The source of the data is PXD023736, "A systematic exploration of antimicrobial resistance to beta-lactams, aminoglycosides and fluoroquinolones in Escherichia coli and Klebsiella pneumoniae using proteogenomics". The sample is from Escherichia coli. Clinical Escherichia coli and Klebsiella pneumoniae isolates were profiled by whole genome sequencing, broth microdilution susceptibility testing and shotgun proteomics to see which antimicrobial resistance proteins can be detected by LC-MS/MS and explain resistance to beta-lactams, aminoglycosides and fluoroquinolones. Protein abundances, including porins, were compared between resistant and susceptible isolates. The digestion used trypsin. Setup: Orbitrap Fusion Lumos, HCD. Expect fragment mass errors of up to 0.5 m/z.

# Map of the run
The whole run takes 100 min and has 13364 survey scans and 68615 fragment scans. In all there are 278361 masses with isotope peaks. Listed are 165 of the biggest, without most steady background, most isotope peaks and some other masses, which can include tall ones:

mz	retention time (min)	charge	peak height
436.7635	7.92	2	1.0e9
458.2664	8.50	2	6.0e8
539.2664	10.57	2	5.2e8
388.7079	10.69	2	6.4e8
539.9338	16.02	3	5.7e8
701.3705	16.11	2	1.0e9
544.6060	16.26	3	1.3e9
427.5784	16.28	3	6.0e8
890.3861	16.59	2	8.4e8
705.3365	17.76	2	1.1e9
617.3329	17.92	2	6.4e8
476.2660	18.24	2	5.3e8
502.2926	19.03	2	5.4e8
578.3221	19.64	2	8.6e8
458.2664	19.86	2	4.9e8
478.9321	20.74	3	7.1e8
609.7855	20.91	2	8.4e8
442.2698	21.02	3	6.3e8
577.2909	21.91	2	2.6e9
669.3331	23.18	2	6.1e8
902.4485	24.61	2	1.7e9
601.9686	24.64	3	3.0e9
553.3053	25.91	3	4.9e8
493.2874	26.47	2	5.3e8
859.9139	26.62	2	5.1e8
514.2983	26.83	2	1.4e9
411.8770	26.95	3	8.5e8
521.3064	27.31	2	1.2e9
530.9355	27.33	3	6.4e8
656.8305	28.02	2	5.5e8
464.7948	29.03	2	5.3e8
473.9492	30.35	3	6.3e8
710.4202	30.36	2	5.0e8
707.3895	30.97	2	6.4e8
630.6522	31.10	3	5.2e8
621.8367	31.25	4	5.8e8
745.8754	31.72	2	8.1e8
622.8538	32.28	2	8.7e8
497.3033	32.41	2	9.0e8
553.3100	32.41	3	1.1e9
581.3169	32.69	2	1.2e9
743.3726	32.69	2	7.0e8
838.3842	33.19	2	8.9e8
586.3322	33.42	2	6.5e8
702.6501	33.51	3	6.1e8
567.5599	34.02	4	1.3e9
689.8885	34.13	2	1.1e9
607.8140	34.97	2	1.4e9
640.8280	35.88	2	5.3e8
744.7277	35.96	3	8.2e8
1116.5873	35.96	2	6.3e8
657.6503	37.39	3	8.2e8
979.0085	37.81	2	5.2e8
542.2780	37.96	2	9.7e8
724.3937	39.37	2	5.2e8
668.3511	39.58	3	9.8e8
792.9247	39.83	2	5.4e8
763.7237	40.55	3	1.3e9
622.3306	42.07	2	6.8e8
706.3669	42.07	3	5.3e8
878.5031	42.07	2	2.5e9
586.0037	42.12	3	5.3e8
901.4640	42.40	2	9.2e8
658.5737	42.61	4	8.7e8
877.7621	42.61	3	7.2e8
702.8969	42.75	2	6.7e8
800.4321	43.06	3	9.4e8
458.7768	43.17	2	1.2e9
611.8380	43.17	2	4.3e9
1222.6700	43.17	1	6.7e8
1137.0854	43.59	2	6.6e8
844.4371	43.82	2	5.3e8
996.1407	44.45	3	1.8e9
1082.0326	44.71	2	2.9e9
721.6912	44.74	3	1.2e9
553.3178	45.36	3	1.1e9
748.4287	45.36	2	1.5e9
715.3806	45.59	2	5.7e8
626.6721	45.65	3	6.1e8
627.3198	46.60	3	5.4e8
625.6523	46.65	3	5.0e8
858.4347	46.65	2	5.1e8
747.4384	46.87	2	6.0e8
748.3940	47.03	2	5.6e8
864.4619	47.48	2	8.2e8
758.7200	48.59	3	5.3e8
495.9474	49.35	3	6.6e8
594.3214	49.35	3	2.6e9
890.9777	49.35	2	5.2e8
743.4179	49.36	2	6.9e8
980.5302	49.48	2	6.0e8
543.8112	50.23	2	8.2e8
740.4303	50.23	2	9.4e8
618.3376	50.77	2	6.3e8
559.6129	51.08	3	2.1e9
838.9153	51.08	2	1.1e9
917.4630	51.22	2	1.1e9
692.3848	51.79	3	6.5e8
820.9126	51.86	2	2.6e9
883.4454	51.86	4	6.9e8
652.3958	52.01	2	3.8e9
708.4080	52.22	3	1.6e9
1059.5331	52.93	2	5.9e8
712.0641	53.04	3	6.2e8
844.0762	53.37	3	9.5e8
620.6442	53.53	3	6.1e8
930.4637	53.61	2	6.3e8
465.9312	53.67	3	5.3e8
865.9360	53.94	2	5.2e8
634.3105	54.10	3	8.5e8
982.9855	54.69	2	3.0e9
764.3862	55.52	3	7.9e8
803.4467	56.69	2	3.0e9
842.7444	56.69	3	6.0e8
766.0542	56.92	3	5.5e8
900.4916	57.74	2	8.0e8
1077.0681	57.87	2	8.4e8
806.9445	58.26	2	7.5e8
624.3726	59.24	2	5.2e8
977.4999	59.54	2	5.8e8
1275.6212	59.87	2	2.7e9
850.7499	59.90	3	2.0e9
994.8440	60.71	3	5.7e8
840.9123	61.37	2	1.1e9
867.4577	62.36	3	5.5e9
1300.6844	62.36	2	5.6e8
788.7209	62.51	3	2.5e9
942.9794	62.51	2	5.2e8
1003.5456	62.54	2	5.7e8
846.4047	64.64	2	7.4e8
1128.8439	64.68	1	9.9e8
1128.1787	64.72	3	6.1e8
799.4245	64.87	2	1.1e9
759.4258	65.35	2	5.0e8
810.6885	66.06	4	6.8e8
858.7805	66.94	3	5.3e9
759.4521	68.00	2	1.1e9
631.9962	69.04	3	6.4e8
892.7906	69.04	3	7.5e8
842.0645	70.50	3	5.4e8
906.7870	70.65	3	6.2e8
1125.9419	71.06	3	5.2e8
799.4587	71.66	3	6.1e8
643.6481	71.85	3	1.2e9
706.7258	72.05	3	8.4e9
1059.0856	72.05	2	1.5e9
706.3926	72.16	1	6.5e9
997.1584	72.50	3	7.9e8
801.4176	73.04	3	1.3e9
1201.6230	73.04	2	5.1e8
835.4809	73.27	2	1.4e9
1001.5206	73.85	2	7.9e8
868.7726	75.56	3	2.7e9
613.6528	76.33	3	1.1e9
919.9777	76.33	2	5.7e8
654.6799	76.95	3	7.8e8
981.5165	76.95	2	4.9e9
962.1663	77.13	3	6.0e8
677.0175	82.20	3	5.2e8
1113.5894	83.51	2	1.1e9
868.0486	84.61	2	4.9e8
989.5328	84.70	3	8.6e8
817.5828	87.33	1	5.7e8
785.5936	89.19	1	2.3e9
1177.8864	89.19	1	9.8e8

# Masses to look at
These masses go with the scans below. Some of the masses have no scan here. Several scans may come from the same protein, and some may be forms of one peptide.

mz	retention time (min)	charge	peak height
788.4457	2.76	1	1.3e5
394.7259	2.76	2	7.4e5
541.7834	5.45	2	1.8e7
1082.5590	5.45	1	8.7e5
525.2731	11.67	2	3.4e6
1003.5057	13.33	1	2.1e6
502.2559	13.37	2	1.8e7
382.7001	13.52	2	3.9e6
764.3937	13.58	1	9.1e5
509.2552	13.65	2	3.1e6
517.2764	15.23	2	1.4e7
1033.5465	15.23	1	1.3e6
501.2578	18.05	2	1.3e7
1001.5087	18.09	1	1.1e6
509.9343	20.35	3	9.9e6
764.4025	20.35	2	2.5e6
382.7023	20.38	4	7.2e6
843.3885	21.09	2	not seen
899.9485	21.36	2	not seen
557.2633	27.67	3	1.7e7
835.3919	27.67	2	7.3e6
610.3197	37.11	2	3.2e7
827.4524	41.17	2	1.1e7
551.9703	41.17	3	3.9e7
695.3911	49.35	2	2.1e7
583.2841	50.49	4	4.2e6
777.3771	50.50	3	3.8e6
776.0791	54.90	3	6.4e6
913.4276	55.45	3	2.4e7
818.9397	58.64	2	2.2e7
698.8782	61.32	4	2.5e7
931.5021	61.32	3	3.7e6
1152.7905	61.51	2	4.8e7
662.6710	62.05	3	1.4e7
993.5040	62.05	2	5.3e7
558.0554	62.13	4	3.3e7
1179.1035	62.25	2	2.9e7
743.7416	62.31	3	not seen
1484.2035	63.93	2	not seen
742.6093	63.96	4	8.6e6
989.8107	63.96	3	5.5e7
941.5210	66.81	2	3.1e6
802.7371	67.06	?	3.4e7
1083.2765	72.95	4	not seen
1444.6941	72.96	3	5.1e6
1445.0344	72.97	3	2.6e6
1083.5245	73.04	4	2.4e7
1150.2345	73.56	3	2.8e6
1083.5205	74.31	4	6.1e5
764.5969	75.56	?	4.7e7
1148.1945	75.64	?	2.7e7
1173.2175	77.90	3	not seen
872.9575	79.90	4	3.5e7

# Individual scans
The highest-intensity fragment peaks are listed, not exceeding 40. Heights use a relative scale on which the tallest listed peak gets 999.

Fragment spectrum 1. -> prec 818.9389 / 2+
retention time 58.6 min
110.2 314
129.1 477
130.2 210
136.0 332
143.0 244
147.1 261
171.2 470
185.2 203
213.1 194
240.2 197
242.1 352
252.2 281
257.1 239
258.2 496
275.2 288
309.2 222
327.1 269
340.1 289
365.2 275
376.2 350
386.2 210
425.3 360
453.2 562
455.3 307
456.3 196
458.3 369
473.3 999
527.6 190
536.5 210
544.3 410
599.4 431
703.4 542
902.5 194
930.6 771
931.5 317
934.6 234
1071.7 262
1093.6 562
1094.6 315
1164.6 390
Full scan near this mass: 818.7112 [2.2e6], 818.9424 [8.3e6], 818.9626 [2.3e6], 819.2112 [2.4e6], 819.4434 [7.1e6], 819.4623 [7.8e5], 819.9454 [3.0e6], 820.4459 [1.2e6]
Peaks accounted for: 473.3 = y4+, 930.6 = b8+, 1093.6 = b9+, 453.2 = b4+, 703.4 = b6+, 258.2 = y2-NH3+, 129.1 = y1-H2O+, 544.3 = y5+, 1164.6 = b10+, 425.3 = a4+, 376.2 = y3+, 136.0 = Y immonium, 931.5 = b8+ iso1, 1094.6 = b9+ iso1, 110.2 = H immonium, 455.3 = y4-H2O+, 340.1 = b3+, 275.2 = y2+, 1071.7 = y9+, 147.1 = y1+, 257.1 = y2-H2O+, 934.6 = y8+, 536.5 = y9++, 902.5 = a8+
Assignment: (pyro)-QIDLLHNLYAPTQK
Assignment confidence: confident, 99%
Source protein: Citrate lyase subunit beta (citE, P0A9I1)

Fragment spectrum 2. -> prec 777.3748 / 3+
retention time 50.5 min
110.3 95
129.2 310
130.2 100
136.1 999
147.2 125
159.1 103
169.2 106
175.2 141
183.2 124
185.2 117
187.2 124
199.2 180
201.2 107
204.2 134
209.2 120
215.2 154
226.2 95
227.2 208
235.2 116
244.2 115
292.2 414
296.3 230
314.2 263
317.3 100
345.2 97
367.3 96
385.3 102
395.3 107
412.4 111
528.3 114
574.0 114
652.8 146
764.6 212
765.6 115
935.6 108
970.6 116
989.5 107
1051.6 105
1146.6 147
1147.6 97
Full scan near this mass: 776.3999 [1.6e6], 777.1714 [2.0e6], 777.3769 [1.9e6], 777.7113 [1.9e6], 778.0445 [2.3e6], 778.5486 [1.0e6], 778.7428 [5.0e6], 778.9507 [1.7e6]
Peaks accounted for: 136.1 = Y immonium, 292.2 = b3+, 129.2 = b2+, 764.6 = y13++, 204.2 = y2+, 147.2 = y1+, 187.2 = y2-NH3+, 970.6 = y17++, 1051.6 = y9+, 159.1 = y3++, 317.3 = y3+, 110.3 = H immonium
Assignment: AGYVPESVPLEHHMFGMMLGK
Assignment confidence: probable, 90%
Source protein: Arginine--tRNA ligase (argS, P11875)

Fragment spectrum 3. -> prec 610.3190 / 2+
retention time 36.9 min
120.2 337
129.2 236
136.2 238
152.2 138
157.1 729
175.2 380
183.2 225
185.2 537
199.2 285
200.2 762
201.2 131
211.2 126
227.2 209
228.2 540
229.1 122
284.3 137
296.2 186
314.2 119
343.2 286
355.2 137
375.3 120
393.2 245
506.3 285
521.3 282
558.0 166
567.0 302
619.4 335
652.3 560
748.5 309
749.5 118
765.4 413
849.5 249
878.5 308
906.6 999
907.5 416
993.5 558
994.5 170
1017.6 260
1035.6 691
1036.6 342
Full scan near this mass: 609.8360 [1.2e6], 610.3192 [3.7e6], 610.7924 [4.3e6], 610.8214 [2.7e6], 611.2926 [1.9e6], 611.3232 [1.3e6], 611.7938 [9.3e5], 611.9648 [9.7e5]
Peaks accounted for: 906.6 = y8+, 157.1 = a2+ or y1-H2O+, 1035.6 = y9+, 228.2 = y2-H2O+, 185.2 = b2+, 907.5 = y8+ iso1, 175.2 = y1+, 1036.6 = y9+ iso1, 120.2 = F immonium, 619.4 = y5+, 748.5 = y6+, 567.0 = y10++, 343.2 = a4+, 506.3 = y4+, 1017.6 = y9-H2O+ or a10+, 849.5 = y7+, 393.2 = y3+, 296.2 = b3-H2O+, 558.0 = y10-H2O++, 375.3 = y3-H2O+, 314.2 = b3+, 749.5 = y6+ iso1
Assignment: SPEGTELLFAR
Assignment confidence: confident, 99%
Source protein: Citrate lyase subunit beta (citE, P0A9I1)

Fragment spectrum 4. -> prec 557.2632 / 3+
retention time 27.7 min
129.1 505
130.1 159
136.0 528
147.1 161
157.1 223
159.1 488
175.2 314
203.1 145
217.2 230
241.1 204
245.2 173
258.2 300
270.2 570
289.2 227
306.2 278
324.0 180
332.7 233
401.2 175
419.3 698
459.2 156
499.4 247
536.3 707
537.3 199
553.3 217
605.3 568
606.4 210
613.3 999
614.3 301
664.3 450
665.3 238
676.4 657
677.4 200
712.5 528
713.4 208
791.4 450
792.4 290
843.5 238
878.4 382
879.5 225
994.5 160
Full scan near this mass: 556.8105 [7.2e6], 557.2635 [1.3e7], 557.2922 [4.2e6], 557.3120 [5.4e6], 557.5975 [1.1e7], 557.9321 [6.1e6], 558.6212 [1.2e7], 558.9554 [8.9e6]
Peaks accounted for: 536.3 = b4+, 419.3 = y3+, 676.4 = y5+, 605.3 = y4+, 136.0 = Y immonium, 159.1 = W immonium, 664.3 = b5+, 791.4 = y6+, 878.4 = y7+, 175.2 = y1+, 258.2 = b2+, 306.2 = y2+, 665.3 = b5+ iso1, 332.7 = b5++, 289.2 = y2-NH3+, 157.1 = y1-H2O+, 606.4 = y4+ iso1, 241.1 = b2-NH3+, 677.4 = y5+ iso1, 537.3 = b4+ iso1, 401.2 = y3-H2O+, 994.5 = b8+
Assignment: TRYDQQSDAWIMR
Assignment confidence: confident, 99%
Source protein: Uncharacterized protein YebV (yebV, P64503)

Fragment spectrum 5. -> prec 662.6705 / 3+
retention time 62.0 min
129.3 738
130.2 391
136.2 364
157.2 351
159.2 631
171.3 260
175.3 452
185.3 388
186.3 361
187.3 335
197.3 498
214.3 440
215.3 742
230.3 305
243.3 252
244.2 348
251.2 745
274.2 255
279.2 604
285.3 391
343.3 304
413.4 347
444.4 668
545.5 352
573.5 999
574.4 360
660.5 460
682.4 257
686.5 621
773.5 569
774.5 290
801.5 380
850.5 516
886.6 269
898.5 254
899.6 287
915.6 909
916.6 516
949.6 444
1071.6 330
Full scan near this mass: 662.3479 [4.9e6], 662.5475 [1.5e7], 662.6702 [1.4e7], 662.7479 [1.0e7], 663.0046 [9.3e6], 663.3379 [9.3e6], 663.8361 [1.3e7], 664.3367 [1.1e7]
Peaks accounted for: 573.5 = y5+, 915.6 = y8+ or b8+, 444.4 = y4+, 159.2 = W immonium, 686.5 = y6+, 175.3 = y1+, 214.3 = b2+, 285.3 = b3+, 801.5 = y7+, 574.4 = y5+ iso1, 157.2 = y1-H2O+, 1071.6 = y10+ or b10+, 274.2 = y2+, 898.5 = b8-NH3+
Assignment: VNALDSEWGVNDLEAVVR
Assignment confidence: confident, 99%
Source protein: Citrate lyase subunit beta (citE, P0A9I1)

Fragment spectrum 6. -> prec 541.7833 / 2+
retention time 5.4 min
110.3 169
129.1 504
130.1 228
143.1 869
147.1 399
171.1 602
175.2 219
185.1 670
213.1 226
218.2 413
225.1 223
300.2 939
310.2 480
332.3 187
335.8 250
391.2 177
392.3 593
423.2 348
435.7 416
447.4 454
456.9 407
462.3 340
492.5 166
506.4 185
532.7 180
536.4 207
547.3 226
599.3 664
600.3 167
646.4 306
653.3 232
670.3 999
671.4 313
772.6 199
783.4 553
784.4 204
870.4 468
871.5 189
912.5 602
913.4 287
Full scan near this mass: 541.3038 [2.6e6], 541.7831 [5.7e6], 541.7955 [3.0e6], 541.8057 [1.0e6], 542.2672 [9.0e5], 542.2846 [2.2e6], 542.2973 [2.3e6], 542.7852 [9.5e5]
Peaks accounted for: 670.3 = y6+, 300.2 = b3+, 143.1 = a2+, 599.3 = y5+, 912.5 = y8+, 171.1 = b2+, 392.3 = y7++, 783.4 = y7+, 456.9 = y8++, 462.3 = y4+, 671.4 = y6+ iso1, 913.4 = y8+ iso1, 335.8 = y6++, 653.3 = y6-NH3+, 175.2 = y1+, 784.4 = y7+ iso1, 506.4 = y9++, 532.7 = p-H2O++, 391.2 = y3+, 110.3 = H immonium, 600.3 = y5+ iso1
Assignment: AVEIAHASER
Assignment confidence: confident, 99%
Source protein: Citrate lyase subunit beta (citE, P0A9I1)

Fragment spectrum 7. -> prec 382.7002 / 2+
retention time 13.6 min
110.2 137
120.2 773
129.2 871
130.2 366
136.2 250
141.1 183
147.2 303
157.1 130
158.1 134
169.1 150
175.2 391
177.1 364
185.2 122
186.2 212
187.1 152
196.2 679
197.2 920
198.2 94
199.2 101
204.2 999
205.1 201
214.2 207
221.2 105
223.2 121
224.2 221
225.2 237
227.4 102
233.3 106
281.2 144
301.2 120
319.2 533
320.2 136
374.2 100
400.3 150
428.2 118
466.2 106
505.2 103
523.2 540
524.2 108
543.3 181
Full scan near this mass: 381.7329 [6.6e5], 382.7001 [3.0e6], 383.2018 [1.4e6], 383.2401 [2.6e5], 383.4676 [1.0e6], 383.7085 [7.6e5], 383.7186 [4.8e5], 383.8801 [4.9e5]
Peaks accounted for: 204.2 = y2+, 129.2 = y1-H2O+, 120.2 = F immonium, 523.2 = y5+, 319.2 = y3+, 147.2 = y1+, 225.2 = b2-NH3+, 224.2 = b2-H2O+, 186.2 = y2-H2O+, 214.2 = a2+, 543.3 = b5-H2O+, 281.2 = b3-H2O+, 301.2 = y3-H2O+, 428.2 = b4-H2O+, 524.2 = y5+ iso1, 466.2 = y4+
Assignment: QLGFDGK
Assignment confidence: confident, 99%
Source protein: Citrate lyase subunit beta (citE, P0A9I1)

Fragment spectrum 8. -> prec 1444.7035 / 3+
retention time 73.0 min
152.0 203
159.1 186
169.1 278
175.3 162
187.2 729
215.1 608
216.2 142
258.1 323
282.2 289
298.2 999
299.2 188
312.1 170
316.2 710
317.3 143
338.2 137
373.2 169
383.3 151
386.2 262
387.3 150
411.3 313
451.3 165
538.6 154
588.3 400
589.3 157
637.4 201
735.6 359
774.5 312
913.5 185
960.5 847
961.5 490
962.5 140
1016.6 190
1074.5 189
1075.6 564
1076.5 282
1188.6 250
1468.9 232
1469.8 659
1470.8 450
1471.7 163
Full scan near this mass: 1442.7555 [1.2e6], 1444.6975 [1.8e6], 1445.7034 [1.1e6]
Peaks accounted for: 298.2 = b3-H2O+, 960.5 = y8+, 187.2 = a2+, 316.2 = b3+, 1469.8 = y13+, 215.1 = b2+, 1075.6 = y9+, 961.5 = y8+ iso1, 1470.8 = y13+ iso1, 735.6 = y13++, 411.3 = b4-H2O+, 774.5 = y6+, 1076.5 = y9+ iso1, 1188.6 = y10+, 637.4 = y5+, 1016.6 = b9+, 159.1 = W immonium, 451.3 = y3+, 175.3 = y1+, 538.6 = y9++, 338.2 = y2+
Assignment: TLTIPC(cam)KSDPDLC(cam)MQLDAWDAETSIPALLN(deam)GEHSVLYR as its M+1 isotope
Assignment confidence: probable, 90%
Source protein: Uncharacterized protein YebV (yebV, P64503)

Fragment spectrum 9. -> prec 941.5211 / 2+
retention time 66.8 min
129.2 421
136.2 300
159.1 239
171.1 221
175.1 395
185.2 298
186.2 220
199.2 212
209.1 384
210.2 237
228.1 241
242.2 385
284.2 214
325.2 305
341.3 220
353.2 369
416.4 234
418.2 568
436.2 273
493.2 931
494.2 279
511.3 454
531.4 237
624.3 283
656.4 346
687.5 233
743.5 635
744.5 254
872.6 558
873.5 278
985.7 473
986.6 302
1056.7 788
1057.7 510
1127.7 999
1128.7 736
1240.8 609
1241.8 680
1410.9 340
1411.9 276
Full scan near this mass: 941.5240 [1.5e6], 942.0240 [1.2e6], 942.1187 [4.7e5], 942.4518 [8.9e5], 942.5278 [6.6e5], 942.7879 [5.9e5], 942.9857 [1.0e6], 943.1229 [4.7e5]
Peaks accounted for: 1127.7 = y11+, 493.2 = y9++, 1056.7 = y10+, 1128.7 = y11+ iso1, 743.5 = y7+, 1240.8 = y12+, 872.6 = y8+, 1057.7 = y10+ iso1, 985.7 = y9+, 511.3 = b6-H2O+, 175.1 = y1+, 209.1 = b2-H2O+, 353.2 = b4-H2O+, 656.4 = y6+, 1410.9 = y14+, 986.6 = y9+ iso1, 624.3 = b7-H2O+, 873.5 = y8+ iso1, 1411.9 = y14+ iso1, 744.5 = y7+ iso1, 284.2 = b3+, 199.2 = a2+
Assignment: EPGSTGLLAAIESPLGITR
Assignment confidence: confident, 99%
Source protein: Citrate lyase subunit beta (citE, P0A9I1)

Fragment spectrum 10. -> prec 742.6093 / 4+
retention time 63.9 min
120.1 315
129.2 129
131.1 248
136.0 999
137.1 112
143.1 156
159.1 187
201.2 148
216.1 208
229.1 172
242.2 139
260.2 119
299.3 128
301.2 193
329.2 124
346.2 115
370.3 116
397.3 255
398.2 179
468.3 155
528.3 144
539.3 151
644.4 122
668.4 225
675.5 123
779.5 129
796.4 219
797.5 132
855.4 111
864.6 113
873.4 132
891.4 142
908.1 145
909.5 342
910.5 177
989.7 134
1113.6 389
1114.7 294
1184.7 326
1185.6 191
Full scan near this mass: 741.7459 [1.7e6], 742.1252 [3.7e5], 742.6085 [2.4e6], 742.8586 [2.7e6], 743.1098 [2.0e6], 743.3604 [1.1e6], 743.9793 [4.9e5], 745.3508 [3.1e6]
Peaks accounted for: 136.0 = Y immonium, 1113.6 = y10+, 909.5 = y8+, 1184.7 = y11+, 120.1 = F immonium, 1114.7 = y10+ iso1, 397.3 = y3+, 131.1 = a2+, 668.4 = y6+, 796.4 = y7+, 216.1 = b3+, 301.2 = a4+, 1185.6 = y11+ iso1, 159.1 = b2+, 910.5 = y8+ iso1, 229.1 = b5++, 468.3 = y4+, 539.3 = y5+, 908.1 = y17++, 528.3 = b6+, 891.4 = b9+, 242.2 = y2-H2O+, 989.7 = y18++, 873.4 = b9-H2O+, 797.5 = y7+ iso1, 129.2 = y1-H2O+, 779.5 = y7-NH3+, 329.2 = b4+, 675.5 = b7+, 260.2 = y2+, 864.6 = y16++, 855.4 = y16-H2O++
Assignment: SAGIQAFDTVYSDANNEAGFLQEAAHIK
Assignment confidence: confident, 99%
Source protein: Citrate lyase subunit beta (citE, P0A9I1)

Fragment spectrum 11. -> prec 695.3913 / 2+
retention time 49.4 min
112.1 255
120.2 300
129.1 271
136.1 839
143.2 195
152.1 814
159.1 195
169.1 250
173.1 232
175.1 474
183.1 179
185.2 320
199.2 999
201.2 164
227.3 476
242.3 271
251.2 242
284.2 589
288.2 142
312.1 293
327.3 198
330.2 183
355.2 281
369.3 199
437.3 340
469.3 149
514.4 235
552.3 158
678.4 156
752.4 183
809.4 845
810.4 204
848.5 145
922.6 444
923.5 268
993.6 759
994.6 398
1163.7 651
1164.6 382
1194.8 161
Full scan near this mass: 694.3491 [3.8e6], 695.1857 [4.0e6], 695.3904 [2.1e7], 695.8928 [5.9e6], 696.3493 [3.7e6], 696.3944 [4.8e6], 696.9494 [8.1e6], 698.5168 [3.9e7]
Peaks accounted for: 199.2 = a2+, 809.4 = y7+, 136.1 = Y immonium, 993.6 = y9+, 1163.7 = y11+, 284.2 = b3+, 227.3 = b2+, 175.1 = y1+, 922.6 = y8+, 994.6 = y9+ iso1, 1164.6 = y11+ iso1, 437.3 = y3+, 923.5 = y8+ iso1, 810.4 = y7+ iso1, 369.3 = a4+, 752.4 = y6+, 552.3 = y4+
Assignment: LIGIALGAEDYVR
Assignment confidence: confident, 99%
Source protein: Citrate lyase subunit beta (citE, P0A9I1)

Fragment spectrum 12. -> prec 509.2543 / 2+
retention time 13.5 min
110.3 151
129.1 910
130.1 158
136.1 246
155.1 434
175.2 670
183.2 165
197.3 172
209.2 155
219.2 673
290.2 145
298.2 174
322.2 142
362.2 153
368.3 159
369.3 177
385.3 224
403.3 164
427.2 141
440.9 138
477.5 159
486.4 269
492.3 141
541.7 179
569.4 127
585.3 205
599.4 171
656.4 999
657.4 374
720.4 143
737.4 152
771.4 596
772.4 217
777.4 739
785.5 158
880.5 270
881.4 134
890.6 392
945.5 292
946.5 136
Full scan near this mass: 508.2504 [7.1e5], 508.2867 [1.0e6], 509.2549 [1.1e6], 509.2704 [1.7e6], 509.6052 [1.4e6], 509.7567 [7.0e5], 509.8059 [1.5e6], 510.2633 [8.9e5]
Peaks accounted for: 656.4 = y6+, 219.2 = a2+, 175.2 = y1+, 771.4 = y7+, 657.4 = y6+ iso1, 385.3 = y3-H2O+, 772.4 = y7+ iso1, 599.4 = y5+, 403.3 = y3+, 362.2 = b3+, 290.2 = y2+
Assignment: M(ox)VDGPVIDR
Assignment confidence: confident, 99%
Source protein: Citrate lyase subunit beta (citE, P0A9I1)

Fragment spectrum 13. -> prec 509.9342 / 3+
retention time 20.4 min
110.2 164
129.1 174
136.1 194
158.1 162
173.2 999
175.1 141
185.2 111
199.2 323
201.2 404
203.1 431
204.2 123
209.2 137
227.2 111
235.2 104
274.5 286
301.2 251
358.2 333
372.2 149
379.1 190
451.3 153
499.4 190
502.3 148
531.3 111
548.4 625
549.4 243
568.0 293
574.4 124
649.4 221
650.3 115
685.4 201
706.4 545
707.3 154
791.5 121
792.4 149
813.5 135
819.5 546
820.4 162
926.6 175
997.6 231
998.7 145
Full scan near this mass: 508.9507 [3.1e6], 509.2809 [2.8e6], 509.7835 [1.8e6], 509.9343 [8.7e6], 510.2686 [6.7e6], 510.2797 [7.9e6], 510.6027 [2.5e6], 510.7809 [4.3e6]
Peaks accounted for: 548.4 = y4+, 203.1 = a2+, 358.2 = b6++, 568.0 = y9++, 549.4 = y4+ iso1, 997.6 = y8+, 649.4 = y10++, 685.4 = y5+, 136.1 = Y immonium, 379.1 = y9+++, 499.4 = y8++, 926.6 = y7+, 110.2 = H immonium, 158.1 = y1-NH3+, 451.3 = y3+, 998.7 = y8+ iso1, 175.1 = y1+, 813.5 = y6+, 531.3 = b4+
Assignment: MVYHALQHPLYR
Assignment confidence: confident, 99%
Source protein: Citrate lyase subunit beta (citE, P0A9I1)

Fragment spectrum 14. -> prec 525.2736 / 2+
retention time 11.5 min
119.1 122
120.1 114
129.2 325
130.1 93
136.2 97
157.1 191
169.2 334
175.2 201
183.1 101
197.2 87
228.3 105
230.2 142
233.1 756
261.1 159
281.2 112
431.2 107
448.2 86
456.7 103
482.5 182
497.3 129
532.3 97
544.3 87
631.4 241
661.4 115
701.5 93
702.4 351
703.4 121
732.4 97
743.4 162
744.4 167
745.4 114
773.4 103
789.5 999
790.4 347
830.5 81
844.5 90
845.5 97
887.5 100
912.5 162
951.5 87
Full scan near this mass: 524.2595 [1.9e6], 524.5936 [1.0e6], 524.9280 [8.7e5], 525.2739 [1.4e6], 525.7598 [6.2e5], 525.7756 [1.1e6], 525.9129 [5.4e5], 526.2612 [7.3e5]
Peaks accounted for: 789.5 = y7+, 233.1 = a2+, 702.4 = y6+, 790.4 = y7+ iso1, 631.4 = y5+, 175.2 = y1+, 157.1 = y1-H2O+, 261.1 = b2+, 703.4 = y6+ iso1, 431.2 = y3+, 544.3 = y4+
Assignment: M(ox)ISASLQQR
Assignment confidence: confident, 99%
Source protein: Citrate lyase subunit beta (citE, P0A9I1)

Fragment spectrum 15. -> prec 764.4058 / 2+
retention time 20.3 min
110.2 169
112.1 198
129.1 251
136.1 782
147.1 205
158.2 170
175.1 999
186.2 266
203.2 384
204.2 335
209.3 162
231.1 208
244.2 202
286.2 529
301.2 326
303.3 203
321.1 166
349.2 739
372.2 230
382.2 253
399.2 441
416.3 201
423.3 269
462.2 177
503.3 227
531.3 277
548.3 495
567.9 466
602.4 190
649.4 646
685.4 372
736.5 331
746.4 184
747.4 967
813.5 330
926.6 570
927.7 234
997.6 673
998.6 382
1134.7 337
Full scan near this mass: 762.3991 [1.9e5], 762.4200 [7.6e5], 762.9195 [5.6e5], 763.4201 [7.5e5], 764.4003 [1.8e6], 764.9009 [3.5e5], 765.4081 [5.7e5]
Same neutral mass as scan 13, at another charge and at about the same time. Recurring here: scan 13's y1+, y4+, y5+, y6+, y7+, y8+, y9++ and y10++.
Peaks accounted for: 175.1 = y1+, 136.1 = Y immonium, 997.6 = y8+, 649.4 = y10++, 926.6 = y7+, 548.3 = y4+, 567.9 = y9++, 203.2 = a2+, 998.6 = y8+ iso1, 685.4 = y5+, 1134.7 = y9+, 813.5 = y6+, 531.3 = b4+, 927.7 = y7+ iso1, 503.3 = a4+, 231.1 = b2+, 602.4 = b5+, 158.2 = y1-NH3+, 110.2 = H immonium, 321.1 = y2-NH3+
Assignment: MVYHALQHPLYR
Assignment confidence: probable, 90%
Source protein: Citrate lyase subunit beta (citE, P0A9I1)

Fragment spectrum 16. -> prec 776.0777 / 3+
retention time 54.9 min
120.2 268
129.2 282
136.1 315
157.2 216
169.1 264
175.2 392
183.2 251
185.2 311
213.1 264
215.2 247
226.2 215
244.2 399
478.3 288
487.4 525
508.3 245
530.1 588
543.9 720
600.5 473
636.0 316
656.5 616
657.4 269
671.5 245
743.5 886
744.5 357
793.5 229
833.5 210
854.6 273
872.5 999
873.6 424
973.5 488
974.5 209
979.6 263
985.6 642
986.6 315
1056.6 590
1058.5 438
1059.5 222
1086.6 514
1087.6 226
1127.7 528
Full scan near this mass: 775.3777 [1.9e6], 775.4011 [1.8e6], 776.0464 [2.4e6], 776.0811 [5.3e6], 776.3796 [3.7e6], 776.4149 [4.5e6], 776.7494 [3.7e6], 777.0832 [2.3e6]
Relative to scan 9, this peptide measures about 444.18 Da heavier. Shared peaks include scan 9's y1+, y6+, y7+, y8+, y9+, y10+ and y11+.
Peaks accounted for: 872.5 = y8+, 743.5 = y7+, 543.9 = b11++, 985.6 = y9+, 656.5 = y6+, 1056.6 = y10+, 1127.7 = y11+, 487.4 = b10++, 1086.6 = b11+, 973.5 = b10+, 600.5 = b12++, 873.6 = y8+ iso1, 175.2 = y1+, 744.5 = y7+ iso1, 636.0 = b13++, 986.6 = y9+ iso1, 478.3 = b10-H2O++, 854.6 = y8-H2O+, 657.4 = y6+ iso1, 671.5 = b14++, 1087.6 = b11+ iso1, 157.2 = y1-H2O+, 974.5 = b10+ iso1
Assignment: AC(cam)GREPGSTGLLAAIESPLGITR
Assignment confidence: probable, 90%
Source protein: Citrate lyase subunit beta (citE, P0A9I1)

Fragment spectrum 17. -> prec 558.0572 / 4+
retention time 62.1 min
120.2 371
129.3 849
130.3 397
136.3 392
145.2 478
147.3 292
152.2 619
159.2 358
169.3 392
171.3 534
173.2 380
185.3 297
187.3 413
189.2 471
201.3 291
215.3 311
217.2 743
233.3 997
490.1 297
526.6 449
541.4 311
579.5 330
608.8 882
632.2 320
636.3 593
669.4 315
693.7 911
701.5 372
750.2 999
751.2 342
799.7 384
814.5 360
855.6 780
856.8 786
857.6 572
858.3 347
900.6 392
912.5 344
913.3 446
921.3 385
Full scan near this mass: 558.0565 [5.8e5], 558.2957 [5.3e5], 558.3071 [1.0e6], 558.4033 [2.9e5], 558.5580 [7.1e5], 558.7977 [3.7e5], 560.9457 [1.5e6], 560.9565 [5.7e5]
Peaks accounted for: 750.2 = y12++, 693.7 = y11++, 856.8 = y14++, 217.2 = b2+, 636.3 = y10++, 189.2 = a2+, 900.6 = y7+, 921.3 = y15++ or b16++, 799.7 = y13++, 579.5 = y9++, 632.2 = b6+, 147.3 = y1+
Assignment: TDTAQDVLDIEKEILRIEK
Assignment confidence: confident, 99%
Source protein: Citrate lyase subunit beta (citE, P0A9I1)

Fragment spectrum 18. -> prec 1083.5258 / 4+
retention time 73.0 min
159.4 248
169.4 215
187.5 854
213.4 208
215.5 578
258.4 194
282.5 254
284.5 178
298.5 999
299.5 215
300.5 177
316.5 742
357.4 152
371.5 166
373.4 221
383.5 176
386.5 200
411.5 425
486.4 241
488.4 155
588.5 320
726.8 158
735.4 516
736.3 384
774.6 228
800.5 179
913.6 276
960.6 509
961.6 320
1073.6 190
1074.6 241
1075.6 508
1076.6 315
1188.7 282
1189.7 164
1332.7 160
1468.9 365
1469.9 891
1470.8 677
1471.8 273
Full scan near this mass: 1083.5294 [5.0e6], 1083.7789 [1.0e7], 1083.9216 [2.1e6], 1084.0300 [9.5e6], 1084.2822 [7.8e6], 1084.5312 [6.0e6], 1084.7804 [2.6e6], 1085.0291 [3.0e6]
Peaks accounted for: 1469.9 = y13+, 316.5 = b3+, 1470.8 = y13+ iso1, 960.6 = y8+, 1075.6 = y9+, 961.6 = y8+ iso1, 1076.6 = y9+ iso1, 1188.7 = y10+, 774.6 = y6+, 1189.7 = y10+ iso1
Assignment: TLTIPC(cam)KSDPDLC(cam)MQLDAWDAETSIPALLN(deam)GEHSVLYR
Assignment confidence: possible, 55%
Other possibilities: other (possible, 45%)
Source protein: Uncharacterized protein YebV (yebV, P64503), if the peptide is right

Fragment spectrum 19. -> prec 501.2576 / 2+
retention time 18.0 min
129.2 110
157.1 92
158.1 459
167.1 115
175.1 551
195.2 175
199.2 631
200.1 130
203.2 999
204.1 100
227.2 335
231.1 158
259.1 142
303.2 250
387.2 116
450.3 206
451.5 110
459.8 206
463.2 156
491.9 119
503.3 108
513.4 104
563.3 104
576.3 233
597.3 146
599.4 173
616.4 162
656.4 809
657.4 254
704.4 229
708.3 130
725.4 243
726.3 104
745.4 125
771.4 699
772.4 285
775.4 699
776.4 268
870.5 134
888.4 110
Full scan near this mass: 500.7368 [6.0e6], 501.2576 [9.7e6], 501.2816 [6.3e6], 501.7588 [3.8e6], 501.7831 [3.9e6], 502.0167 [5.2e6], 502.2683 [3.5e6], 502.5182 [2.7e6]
Compared with scan 12, the neutral mass is about 15.99 Da lighter. The peaks in common include that scan's y1+, y5+, y6+ and y7+.
Peaks accounted for: 203.2 = a2+, 656.4 = y6+, 771.4 = y7+, 175.1 = y1+, 158.1 = y1-NH3+, 772.4 = y7+ iso1, 657.4 = y6+ iso1, 599.4 = y5+, 231.1 = b2+, 870.5 = y8+, 157.1 = y1-H2O+
Assignment: MVDGPVIDR
Assignment confidence: confident, 99%
Source protein: Citrate lyase subunit beta (citE, P0A9I1)

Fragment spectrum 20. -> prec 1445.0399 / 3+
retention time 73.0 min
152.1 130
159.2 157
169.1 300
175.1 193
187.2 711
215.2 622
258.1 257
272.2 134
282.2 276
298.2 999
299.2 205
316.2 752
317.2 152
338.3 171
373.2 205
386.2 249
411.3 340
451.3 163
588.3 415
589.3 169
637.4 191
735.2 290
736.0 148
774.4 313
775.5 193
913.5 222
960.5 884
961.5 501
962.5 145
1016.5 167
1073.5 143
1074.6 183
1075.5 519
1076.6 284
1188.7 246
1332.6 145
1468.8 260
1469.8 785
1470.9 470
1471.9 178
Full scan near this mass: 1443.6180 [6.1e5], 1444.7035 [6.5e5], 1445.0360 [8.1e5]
Peaks accounted for: 298.2 = b3-H2O+, 960.5 = y8+, 1469.8 = y13+, 316.2 = b3+, 187.2 = a2+, 215.2 = b2+, 1075.5 = y9+, 961.5 = y8+ iso1, 1470.9 = y13+ iso1, 411.3 = b4-H2O+, 774.4 = y6+, 1076.6 = y9+ iso1, 1188.7 = y10+, 775.5 = y6+ iso1, 175.1 = y1+, 637.4 = y5+, 338.3 = y2+, 1016.5 = b9+, 451.3 = y3+, 159.2 = W immonium, 1073.5 = y28+++
Assignment: TLTIPC(cam)KSDPDLC(cam)MQLDAWDAETSIPALLN(deam)GEHSVLYR as its M+2 isotope
Assignment confidence: probable, 85%
Other possibilities: other (unlikely, 15%)
Source protein: Uncharacterized protein YebV (yebV, P64503)

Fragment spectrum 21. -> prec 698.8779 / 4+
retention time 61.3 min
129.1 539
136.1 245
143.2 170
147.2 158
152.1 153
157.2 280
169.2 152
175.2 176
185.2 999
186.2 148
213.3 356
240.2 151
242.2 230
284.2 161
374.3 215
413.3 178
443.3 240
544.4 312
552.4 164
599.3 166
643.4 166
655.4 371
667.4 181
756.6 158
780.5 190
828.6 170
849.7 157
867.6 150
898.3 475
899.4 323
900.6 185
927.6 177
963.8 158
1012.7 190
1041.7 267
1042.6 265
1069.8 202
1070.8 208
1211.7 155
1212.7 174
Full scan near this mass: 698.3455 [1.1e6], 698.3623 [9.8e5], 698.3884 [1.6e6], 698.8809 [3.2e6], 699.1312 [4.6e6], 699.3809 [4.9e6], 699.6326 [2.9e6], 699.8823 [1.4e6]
Peaks accounted for: 185.2 = a2+, 129.1 = y1-H2O+, 898.3 = y18++, 655.4 = b6+, 213.3 = b2+, 544.4 = y6+, 374.3 = y4+, 1069.8 = y21++, 1012.7 = y11+, 413.3 = b4+, 828.6 = y9+, 599.3 = y18+++, 643.4 = y7+, 284.2 = b3+, 963.8 = y19++, 147.2 = y1+, 756.6 = y15++, 849.7 = y17++, 867.6 = b8+
Assignment: LVAEKNPDMPADELEKLANAVGIGAVK
Assignment confidence: confident, 99%
Source protein: Arginine--tRNA ligase (argS, P11875)

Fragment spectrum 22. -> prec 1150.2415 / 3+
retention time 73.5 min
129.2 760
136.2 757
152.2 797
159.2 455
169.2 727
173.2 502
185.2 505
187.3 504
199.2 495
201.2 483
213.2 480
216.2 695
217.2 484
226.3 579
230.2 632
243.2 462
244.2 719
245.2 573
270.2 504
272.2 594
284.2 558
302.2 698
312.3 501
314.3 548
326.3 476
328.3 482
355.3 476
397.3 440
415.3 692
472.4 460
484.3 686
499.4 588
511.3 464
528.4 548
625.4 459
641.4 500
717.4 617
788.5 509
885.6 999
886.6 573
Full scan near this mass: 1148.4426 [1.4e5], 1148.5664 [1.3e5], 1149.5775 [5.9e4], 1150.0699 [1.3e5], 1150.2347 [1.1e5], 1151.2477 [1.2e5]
Peaks accounted for: none made
Assignment: unknown

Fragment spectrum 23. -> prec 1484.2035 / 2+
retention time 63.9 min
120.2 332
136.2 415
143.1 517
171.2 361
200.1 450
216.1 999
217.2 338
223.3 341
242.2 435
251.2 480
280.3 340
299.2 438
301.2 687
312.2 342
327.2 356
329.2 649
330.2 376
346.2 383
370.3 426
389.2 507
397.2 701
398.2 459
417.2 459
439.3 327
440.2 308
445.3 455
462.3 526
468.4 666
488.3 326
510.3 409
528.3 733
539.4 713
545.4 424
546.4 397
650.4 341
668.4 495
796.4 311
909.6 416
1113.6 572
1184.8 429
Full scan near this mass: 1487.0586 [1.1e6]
The same neutral mass as scan 10, at another charge and at about the same time. Shared peaks include scan 10's y3+, y4+, y5+, y6+, y7+, y8+, y10+ and y11+.
Peaks accounted for: 216.1 = b3+, 528.3 = b6+, 539.4 = y5+, 397.2 = y3+, 301.2 = a4+, 468.4 = y4+, 329.2 = b4+, 1113.6 = y10+, 668.4 = y6+, 1184.8 = y11+, 909.6 = y8+, 136.2 = Y immonium, 510.3 = b6-H2O+, 120.2 = F immonium, 439.3 = b5-H2O+, 796.4 = y7+
Assignment: SAGIQAFDTVYSDANNEAGFLQEAAHIK
Assignment confidence: probable, 90%
Source protein: Citrate lyase subunit beta (citE, P0A9I1)

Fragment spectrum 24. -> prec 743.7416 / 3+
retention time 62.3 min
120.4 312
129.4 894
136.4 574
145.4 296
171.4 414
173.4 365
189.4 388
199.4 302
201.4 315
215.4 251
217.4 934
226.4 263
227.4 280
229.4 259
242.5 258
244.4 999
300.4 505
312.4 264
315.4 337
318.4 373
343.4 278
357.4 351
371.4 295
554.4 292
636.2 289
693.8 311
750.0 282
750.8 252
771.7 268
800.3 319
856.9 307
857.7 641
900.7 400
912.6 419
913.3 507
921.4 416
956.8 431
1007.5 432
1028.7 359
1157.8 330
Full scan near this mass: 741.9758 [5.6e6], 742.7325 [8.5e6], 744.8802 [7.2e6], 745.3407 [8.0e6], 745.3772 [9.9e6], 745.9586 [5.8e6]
The same neutral mass as scan 17, in a different charge state and at about the same time. Shared peaks include scan 17's y7+, y10++, y11++, y12++ and y14++.
Peaks accounted for: 1007.5 = y17++, 956.8 = y16++, 921.4 = y15++ or b16++, 900.7 = y7+, 318.4 = b3+, 1028.7 = y8+, 1157.8 = y9+, 693.8 = y11++, 856.9 = y14++, 371.4 = y3-H2O+ or b4-H2O+, 636.2 = y10++, 750.0 = y12++, 771.7 = y6+
Assignment: TDTAQDVLDIEKEILRIEK
Assignment confidence: probable, 90%
Source protein: Citrate lyase subunit beta (citE, P0A9I1)

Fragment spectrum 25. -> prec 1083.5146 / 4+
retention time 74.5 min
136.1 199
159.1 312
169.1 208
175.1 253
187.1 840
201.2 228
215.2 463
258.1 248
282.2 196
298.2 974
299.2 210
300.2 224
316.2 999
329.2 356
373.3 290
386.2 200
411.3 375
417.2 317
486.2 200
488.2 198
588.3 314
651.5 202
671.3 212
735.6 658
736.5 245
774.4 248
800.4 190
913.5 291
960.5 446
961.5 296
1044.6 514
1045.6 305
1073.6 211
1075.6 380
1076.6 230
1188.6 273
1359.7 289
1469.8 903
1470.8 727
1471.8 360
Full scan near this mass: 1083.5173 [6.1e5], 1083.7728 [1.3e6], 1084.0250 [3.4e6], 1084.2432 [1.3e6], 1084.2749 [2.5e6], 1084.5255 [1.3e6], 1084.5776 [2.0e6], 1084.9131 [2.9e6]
Peaks accounted for: 316.2 = b3+, 298.2 = b3-H2O+, 1469.8 = y13+, 187.1 = a2+, 1470.8 = y13+ iso1, 735.6 = y13++, 215.2 = b2+, 960.5 = y8+, 1075.6 = y9+, 411.3 = b4-H2O+, 159.1 = W immonium, 961.5 = y8+ iso1, 1188.6 = y10+, 175.1 = y1+, 774.4 = y6+, 1076.6 = y9+ iso1, 671.3 = b12++, 1073.6 = y28+++, 651.5 = y11++, 136.1 = Y immonium
Assignment: TLTIPC(cam)KSDPDLC(cam)MQLDAWDAETSIPALLN(deam)GEHSVLYR
Assignment confidence: probable, 85%
Other possibilities: other (unlikely, 15%)
Source protein: Uncharacterized protein YebV (yebV, P64503)

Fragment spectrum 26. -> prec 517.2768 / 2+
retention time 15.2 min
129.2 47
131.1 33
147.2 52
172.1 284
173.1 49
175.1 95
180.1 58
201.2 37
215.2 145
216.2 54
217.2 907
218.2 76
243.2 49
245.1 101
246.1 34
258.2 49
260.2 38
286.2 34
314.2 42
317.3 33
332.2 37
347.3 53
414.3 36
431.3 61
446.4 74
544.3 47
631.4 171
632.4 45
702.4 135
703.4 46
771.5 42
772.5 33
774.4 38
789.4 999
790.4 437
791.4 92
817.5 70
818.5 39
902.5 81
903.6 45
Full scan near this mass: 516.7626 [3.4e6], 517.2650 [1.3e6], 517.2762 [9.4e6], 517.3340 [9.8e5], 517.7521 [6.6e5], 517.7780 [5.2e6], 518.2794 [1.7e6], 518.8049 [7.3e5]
Relative to scan 14, the neutral mass is about 15.99 Da lighter. Shared peaks include scan 14's y1+, y3+, y4+, y5+, y6+ and y7+. Shifted by that mass: scan 14's b2+ to 245.1.
Peaks accounted for: 789.4 = y7+, 217.2 = a2+, 790.4 = y7+ iso1, 631.4 = y5+, 702.4 = y6+, 245.1 = b2+, 175.1 = y1+, 902.5 = y8+, 431.3 = y3+, 544.3 = y4+, 903.6 = y8+ iso1, 632.4 = y5+ iso1, 314.2 = b3-H2O+, 771.5 = y7-H2O+, 332.2 = b3+, 414.3 = y3-NH3+, 286.2 = y2-NH3+
Assignment: MISASLQQR
Assignment confidence: confident, 99%
Source protein: Citrate lyase subunit beta (citE, P0A9I1)

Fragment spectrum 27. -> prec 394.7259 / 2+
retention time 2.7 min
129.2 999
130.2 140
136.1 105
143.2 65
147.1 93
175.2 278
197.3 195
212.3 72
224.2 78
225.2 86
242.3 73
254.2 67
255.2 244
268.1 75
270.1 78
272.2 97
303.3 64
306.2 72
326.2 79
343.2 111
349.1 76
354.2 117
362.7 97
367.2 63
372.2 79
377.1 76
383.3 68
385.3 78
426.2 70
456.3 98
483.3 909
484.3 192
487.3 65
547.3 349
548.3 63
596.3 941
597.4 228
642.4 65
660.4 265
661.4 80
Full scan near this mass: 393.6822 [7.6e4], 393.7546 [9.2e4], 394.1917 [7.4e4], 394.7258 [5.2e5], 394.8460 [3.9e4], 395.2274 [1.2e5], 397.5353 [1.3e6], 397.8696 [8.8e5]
Peaks accounted for: 596.3 = b6-H2O+, 547.3 = y5+, 175.2 = y1+, 660.4 = y6+, 255.2 = y2-NH3+, 597.4 = b6-H2O+ iso1, 343.2 = y3+, 272.2 = y2+, 225.2 = b2-NH3+, 661.4 = y6+ iso1, 326.2 = y3-NH3+, 224.2 = b2-H2O+, 242.3 = b2+, 254.2 = y2-H2O+, 642.4 = y6-H2O+, 548.3 = y5+ iso1
Assignment: KLGM(ox)APR
Assignment confidence: confident, 99%
Source protein: Arginine--tRNA ligase (argS, P11875)

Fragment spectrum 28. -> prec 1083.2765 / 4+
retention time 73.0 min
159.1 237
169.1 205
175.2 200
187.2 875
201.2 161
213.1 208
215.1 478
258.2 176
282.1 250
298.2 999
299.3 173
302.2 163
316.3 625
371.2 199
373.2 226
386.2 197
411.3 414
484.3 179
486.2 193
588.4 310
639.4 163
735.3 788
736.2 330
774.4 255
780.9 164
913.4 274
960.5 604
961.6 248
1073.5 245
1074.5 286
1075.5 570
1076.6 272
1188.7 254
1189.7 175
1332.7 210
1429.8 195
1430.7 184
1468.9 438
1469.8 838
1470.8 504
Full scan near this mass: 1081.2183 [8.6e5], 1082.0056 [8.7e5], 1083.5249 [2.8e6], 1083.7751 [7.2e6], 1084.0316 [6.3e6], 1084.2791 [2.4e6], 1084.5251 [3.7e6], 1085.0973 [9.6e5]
Relative to scan 25, the neutral mass is about 0.95 Da lighter. Shared peaks include scan 25's b2+, b3+, y1+, y6+, y8+, y13++ and y28+++.
Peaks accounted for: 298.2 = b3-H2O+, 187.2 = a2+, 735.3 = y13++, 316.3 = b3+, 960.5 = y8+, 215.1 = b2+, 1468.9 = y13+, 411.3 = b4-H2O+, 1074.5 = y9+, 774.4 = y6+, 961.6 = y8+ iso1, 1073.5 = y28+++, 159.1 = W immonium, 175.2 = y1+
Assignment: TLTIPC(cam)KSDPDLC(cam)MQLDAWDAETSIPALLNGEHSVLYR
Assignment confidence: probable, 90%
Source protein: Uncharacterized protein YebV (yebV, P64503)

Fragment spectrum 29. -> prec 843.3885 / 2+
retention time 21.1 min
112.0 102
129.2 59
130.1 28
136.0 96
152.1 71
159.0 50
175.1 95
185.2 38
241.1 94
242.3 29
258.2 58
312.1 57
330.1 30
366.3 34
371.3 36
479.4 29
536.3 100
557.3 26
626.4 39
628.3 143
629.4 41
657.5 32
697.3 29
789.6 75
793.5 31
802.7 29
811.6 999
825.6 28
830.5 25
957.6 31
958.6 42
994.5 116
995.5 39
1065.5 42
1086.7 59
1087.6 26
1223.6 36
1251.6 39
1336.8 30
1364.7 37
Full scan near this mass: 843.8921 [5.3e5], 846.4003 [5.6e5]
Relative to scan 4, the neutral mass is about 15.99 Da heavier. Shared peaks include that scan's b2+, b4+, b8+ and y1+.
Peaks accounted for: 994.5 = b8+, 536.3 = b4+, 136.0 = Y immonium, 175.1 = y1+, 241.1 = b2-NH3+, 258.2 = b2+, 159.0 = W immonium, 1065.5 = b9+, 1251.6 = b10+, 626.4 = b10++, 995.5 = b8+ iso1, 1364.7 = b11+, 1223.6 = a10+
Assignment: TRYDQQSDAWIM(ox)R
Assignment confidence: confident, 99%
Source protein: Uncharacterized protein YebV (yebV, P64503)

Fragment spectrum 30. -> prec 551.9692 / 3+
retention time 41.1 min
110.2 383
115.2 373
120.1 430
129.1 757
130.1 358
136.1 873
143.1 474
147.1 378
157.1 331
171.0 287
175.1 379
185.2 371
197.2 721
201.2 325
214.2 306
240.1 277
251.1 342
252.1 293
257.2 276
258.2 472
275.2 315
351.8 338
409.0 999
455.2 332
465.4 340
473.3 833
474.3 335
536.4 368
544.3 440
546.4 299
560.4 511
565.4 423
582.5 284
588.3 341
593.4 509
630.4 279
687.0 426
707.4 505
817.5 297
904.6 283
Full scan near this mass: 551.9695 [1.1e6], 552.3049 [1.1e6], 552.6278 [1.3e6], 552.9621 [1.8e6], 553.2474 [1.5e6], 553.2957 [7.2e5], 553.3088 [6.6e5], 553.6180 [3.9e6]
Compared with scan 1, the neutral mass is about 17.02 Da heavier. Shared peaks include scan 1's y1+, y2+, y4+, y5+ and y9++.
Peaks accounted for: 136.1 = Y immonium, 473.3 = y4+, 129.1 = y1-H2O+, 707.4 = y6+, 544.3 = y5+, 110.2 = H immonium, 147.1 = y1+, 536.4 = y9++, 275.2 = y2+, 214.2 = a2+, 817.5 = b7-NH3+, 582.5 = b10-H2O++, 257.2 = y2-H2O+
Assignment: QIDLLHNLYAPTQK
Assignment confidence: probable, 90%
Source protein: Citrate lyase subunit beta (citE, P0A9I1)

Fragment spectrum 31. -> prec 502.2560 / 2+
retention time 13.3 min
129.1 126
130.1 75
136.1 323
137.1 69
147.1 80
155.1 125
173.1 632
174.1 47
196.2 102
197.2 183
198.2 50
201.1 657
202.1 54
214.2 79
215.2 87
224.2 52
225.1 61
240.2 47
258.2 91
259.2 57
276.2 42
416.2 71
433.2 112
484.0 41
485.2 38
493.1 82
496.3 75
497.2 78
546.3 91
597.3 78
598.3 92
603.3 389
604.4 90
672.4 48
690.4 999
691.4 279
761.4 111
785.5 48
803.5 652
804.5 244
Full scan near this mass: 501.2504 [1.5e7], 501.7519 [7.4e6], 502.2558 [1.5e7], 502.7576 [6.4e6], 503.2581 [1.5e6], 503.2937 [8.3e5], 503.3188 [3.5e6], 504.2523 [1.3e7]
Peaks accounted for: 690.4 = y6+, 201.1 = b2+, 803.5 = y7+, 173.1 = a2+, 603.3 = y5+, 691.4 = y6+ iso1, 804.5 = y7+ iso1, 433.2 = y3+, 546.3 = y4+, 604.4 = y5+ iso1, 493.1 = p-H2O++, 416.2 = y3-NH3+, 785.5 = y7-H2O+, 672.4 = y6-H2O+
Assignment: AELSGIREE
Assignment confidence: confident, 99%
Source protein: Citrate lyase subunit beta (citE, P0A9I1)

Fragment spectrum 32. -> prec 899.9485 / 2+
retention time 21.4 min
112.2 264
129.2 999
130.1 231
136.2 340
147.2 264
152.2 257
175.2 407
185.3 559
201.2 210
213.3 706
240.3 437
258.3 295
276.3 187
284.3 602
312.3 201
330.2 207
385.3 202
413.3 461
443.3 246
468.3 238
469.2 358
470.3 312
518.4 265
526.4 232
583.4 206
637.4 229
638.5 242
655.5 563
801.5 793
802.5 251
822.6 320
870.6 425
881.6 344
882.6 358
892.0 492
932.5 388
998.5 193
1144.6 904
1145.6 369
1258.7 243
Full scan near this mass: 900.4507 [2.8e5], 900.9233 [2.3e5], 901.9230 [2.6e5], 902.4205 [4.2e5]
Against scan 21, this peptide measures about 993.60 Da lighter. The peaks in common include that scan's b2+, b3+, b4+, b6+ and y1+.
Peaks accounted for: 129.2 = y1-H2O+, 1144.6 = y10+, 801.5 = y7+, 213.3 = b2+, 284.3 = b3+, 655.5 = b6+, 185.3 = a2+, 413.3 = b4+, 932.5 = y8+, 1145.6 = y10+ iso1, 258.3 = y2-H2O+, 518.4 = y4+, 147.2 = y1+, 802.5 = y7+ iso1, 1258.7 = y11+, 638.5 = b6-NH3+, 637.4 = b6-H2O+, 385.3 = a4+, 998.5 = b9+, 276.3 = y2+
Assignment: LVAEKNPDMPADELEK
Assignment confidence: confident, 99%
Source protein: Arginine--tRNA ligase (argS, P11875)

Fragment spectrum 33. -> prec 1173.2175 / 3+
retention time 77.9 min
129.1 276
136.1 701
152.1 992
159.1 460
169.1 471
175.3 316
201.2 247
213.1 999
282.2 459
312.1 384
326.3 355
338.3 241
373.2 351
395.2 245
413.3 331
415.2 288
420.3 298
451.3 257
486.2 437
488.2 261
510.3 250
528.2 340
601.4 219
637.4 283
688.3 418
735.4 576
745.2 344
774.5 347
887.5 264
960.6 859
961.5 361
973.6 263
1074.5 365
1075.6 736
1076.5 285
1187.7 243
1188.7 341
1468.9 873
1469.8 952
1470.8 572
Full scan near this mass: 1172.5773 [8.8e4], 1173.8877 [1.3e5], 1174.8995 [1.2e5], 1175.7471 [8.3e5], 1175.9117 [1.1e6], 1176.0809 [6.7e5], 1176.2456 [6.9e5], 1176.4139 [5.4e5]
Relative to scan 25, the neutral mass is about 813.40 Da lighter. The peaks in common include that scan's y1+, y6+, y8+, y9+, y10+, y13+ and y13++.
Peaks accounted for: 1469.8 = y13+, 960.6 = y8+, 1075.6 = y9+, 136.1 = Y immonium, 735.4 = y13++, 1470.8 = y13+ iso1, 159.1 = W immonium, 282.2 = b3-H2O+, 688.3 = b6+, 961.5 = y8+ iso1, 774.5 = y6+, 1188.7 = y10+, 528.2 = b5+, 175.3 = y1+, 415.2 = b4+, 1076.5 = y9+ iso1, 637.4 = y5+, 451.3 = y3+, 510.3 = b5-H2O+, 338.3 = y2+
Assignment: SDPDLC(cam)MQLDAWDAETSIPALLN(deam)GEHSVLYR
Assignment confidence: likely, 75%
Other possibilities: other (unlikely, 25%)
Source protein: Uncharacterized protein YebV (yebV, P64503), if the peptide is right

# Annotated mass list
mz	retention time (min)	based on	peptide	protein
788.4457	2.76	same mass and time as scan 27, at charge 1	KLGM(ox)APR	argS
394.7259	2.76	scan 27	KLGM(ox)APR	argS
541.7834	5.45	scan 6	AVEIAHASER	citE
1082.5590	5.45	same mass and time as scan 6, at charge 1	AVEIAHASER	citE
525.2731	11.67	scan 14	M(ox)ISASLQQR	citE
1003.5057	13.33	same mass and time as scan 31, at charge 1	AELSGIREE	citE
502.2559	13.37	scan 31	AELSGIREE	citE
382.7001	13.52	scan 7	QLGFDGK	citE
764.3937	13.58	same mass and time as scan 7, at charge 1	QLGFDGK	citE
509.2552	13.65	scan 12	M(ox)VDGPVIDR	citE
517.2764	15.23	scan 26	MISASLQQR	citE
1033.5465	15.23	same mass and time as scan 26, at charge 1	MISASLQQR	citE
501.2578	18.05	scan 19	MVDGPVIDR	citE
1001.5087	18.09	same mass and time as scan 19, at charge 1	MVDGPVIDR	citE
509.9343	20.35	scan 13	MVYHALQHPLYR	citE
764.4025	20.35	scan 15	MVYHALQHPLYR	citE
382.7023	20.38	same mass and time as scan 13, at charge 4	MVYHALQHPLYR	citE
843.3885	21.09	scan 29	TRYDQQSDAWIM(ox)R	yebV
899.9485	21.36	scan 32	LVAEKNPDMPADELEK	argS
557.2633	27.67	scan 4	TRYDQQSDAWIMR	yebV
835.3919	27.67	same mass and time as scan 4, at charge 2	TRYDQQSDAWIMR	yebV
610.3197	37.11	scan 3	SPEGTELLFAR	citE
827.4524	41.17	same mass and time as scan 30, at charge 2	QIDLLHNLYAPTQK	citE
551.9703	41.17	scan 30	QIDLLHNLYAPTQK	citE
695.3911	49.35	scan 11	LIGIALGAEDYVR	citE
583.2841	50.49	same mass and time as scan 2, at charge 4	AGYVPESVPLEHHMFGMMLGK	argS
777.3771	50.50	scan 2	AGYVPESVPLEHHMFGMMLGK	argS
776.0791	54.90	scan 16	AC(cam)GREPGSTGLLAAIESPLGITR	citE
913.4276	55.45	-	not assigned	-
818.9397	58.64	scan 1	(pyro)-QIDLLHNLYAPTQK	citE
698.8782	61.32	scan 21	LVAEKNPDMPADELEKLANAVGIGAVK	argS
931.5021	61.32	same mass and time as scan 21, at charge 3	LVAEKNPDMPADELEKLANAVGIGAVK	argS
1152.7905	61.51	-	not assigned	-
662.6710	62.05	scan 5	VNALDSEWGVNDLEAVVR	citE
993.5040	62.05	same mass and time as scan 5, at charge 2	VNALDSEWGVNDLEAVVR	citE
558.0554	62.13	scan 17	TDTAQDVLDIEKEILRIEK	citE
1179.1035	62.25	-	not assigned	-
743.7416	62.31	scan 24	TDTAQDVLDIEKEILRIEK	citE
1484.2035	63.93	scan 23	SAGIQAFDTVYSDANNEAGFLQEAAHIK	citE
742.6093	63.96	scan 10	SAGIQAFDTVYSDANNEAGFLQEAAHIK	citE
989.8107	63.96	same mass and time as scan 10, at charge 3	SAGIQAFDTVYSDANNEAGFLQEAAHIK	citE
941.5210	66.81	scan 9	EPGSTGLLAAIESPLGITR	citE
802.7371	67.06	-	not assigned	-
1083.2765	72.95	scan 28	TLTIPC(cam)KSDPDLC(cam)MQLDAWDAETSIPALLNGEHSVLYR	yebV
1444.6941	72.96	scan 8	TLTIPC(cam)KSDPDLC(cam)MQLDAWDAETSIPALLN(deam)GEHSVLYR as its M+1 isotope	yebV
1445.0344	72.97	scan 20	TLTIPC(cam)KSDPDLC(cam)MQLDAWDAETSIPALLN(deam)GEHSVLYR as its M+2 isotope	yebV
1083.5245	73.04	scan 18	TLTIPC(cam)KSDPDLC(cam)MQLDAWDAETSIPALLN(deam)GEHSVLYR (uncertain)	yebV, if the peptide is right
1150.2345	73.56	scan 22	not assigned	-
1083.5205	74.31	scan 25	TLTIPC(cam)KSDPDLC(cam)MQLDAWDAETSIPALLN(deam)GEHSVLYR	yebV
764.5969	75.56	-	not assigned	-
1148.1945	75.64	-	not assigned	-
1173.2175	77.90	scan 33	SDPDLC(cam)MQLDAWDAETSIPALLN(deam)GEHSVLYR (uncertain)	yebV, if the peptide is right
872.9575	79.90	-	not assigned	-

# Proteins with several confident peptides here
- Scans 1, 3, 5, 6, 7, 9, 10, 11, 12, 13, 14, 15, 16, 17, 19, 23, 24, 26, 30 and 31: 14 peptides of Citrate lyase subunit beta (citE, P0A9I1). These scans cover residues 1-9, 58-69, 77-94, 105-169, 176-186, 195-229, 236-249, 278-286 and 294-302 of its 302 residues.
- Scans 2, 21, 27 and 32: 4 peptides of Arginine--tRNA ligase (argS, P11875). These scans cover residues 50-56, 355-375 and 404-430 of its 577 residues.
- Scans 4, 8, 20, 25, 28 and 29: 2 peptides of Uncharacterized protein YebV (yebV, P64503). These scans cover residues 26-76 of its 78 residues. Scans 18 and 33 may belong here too.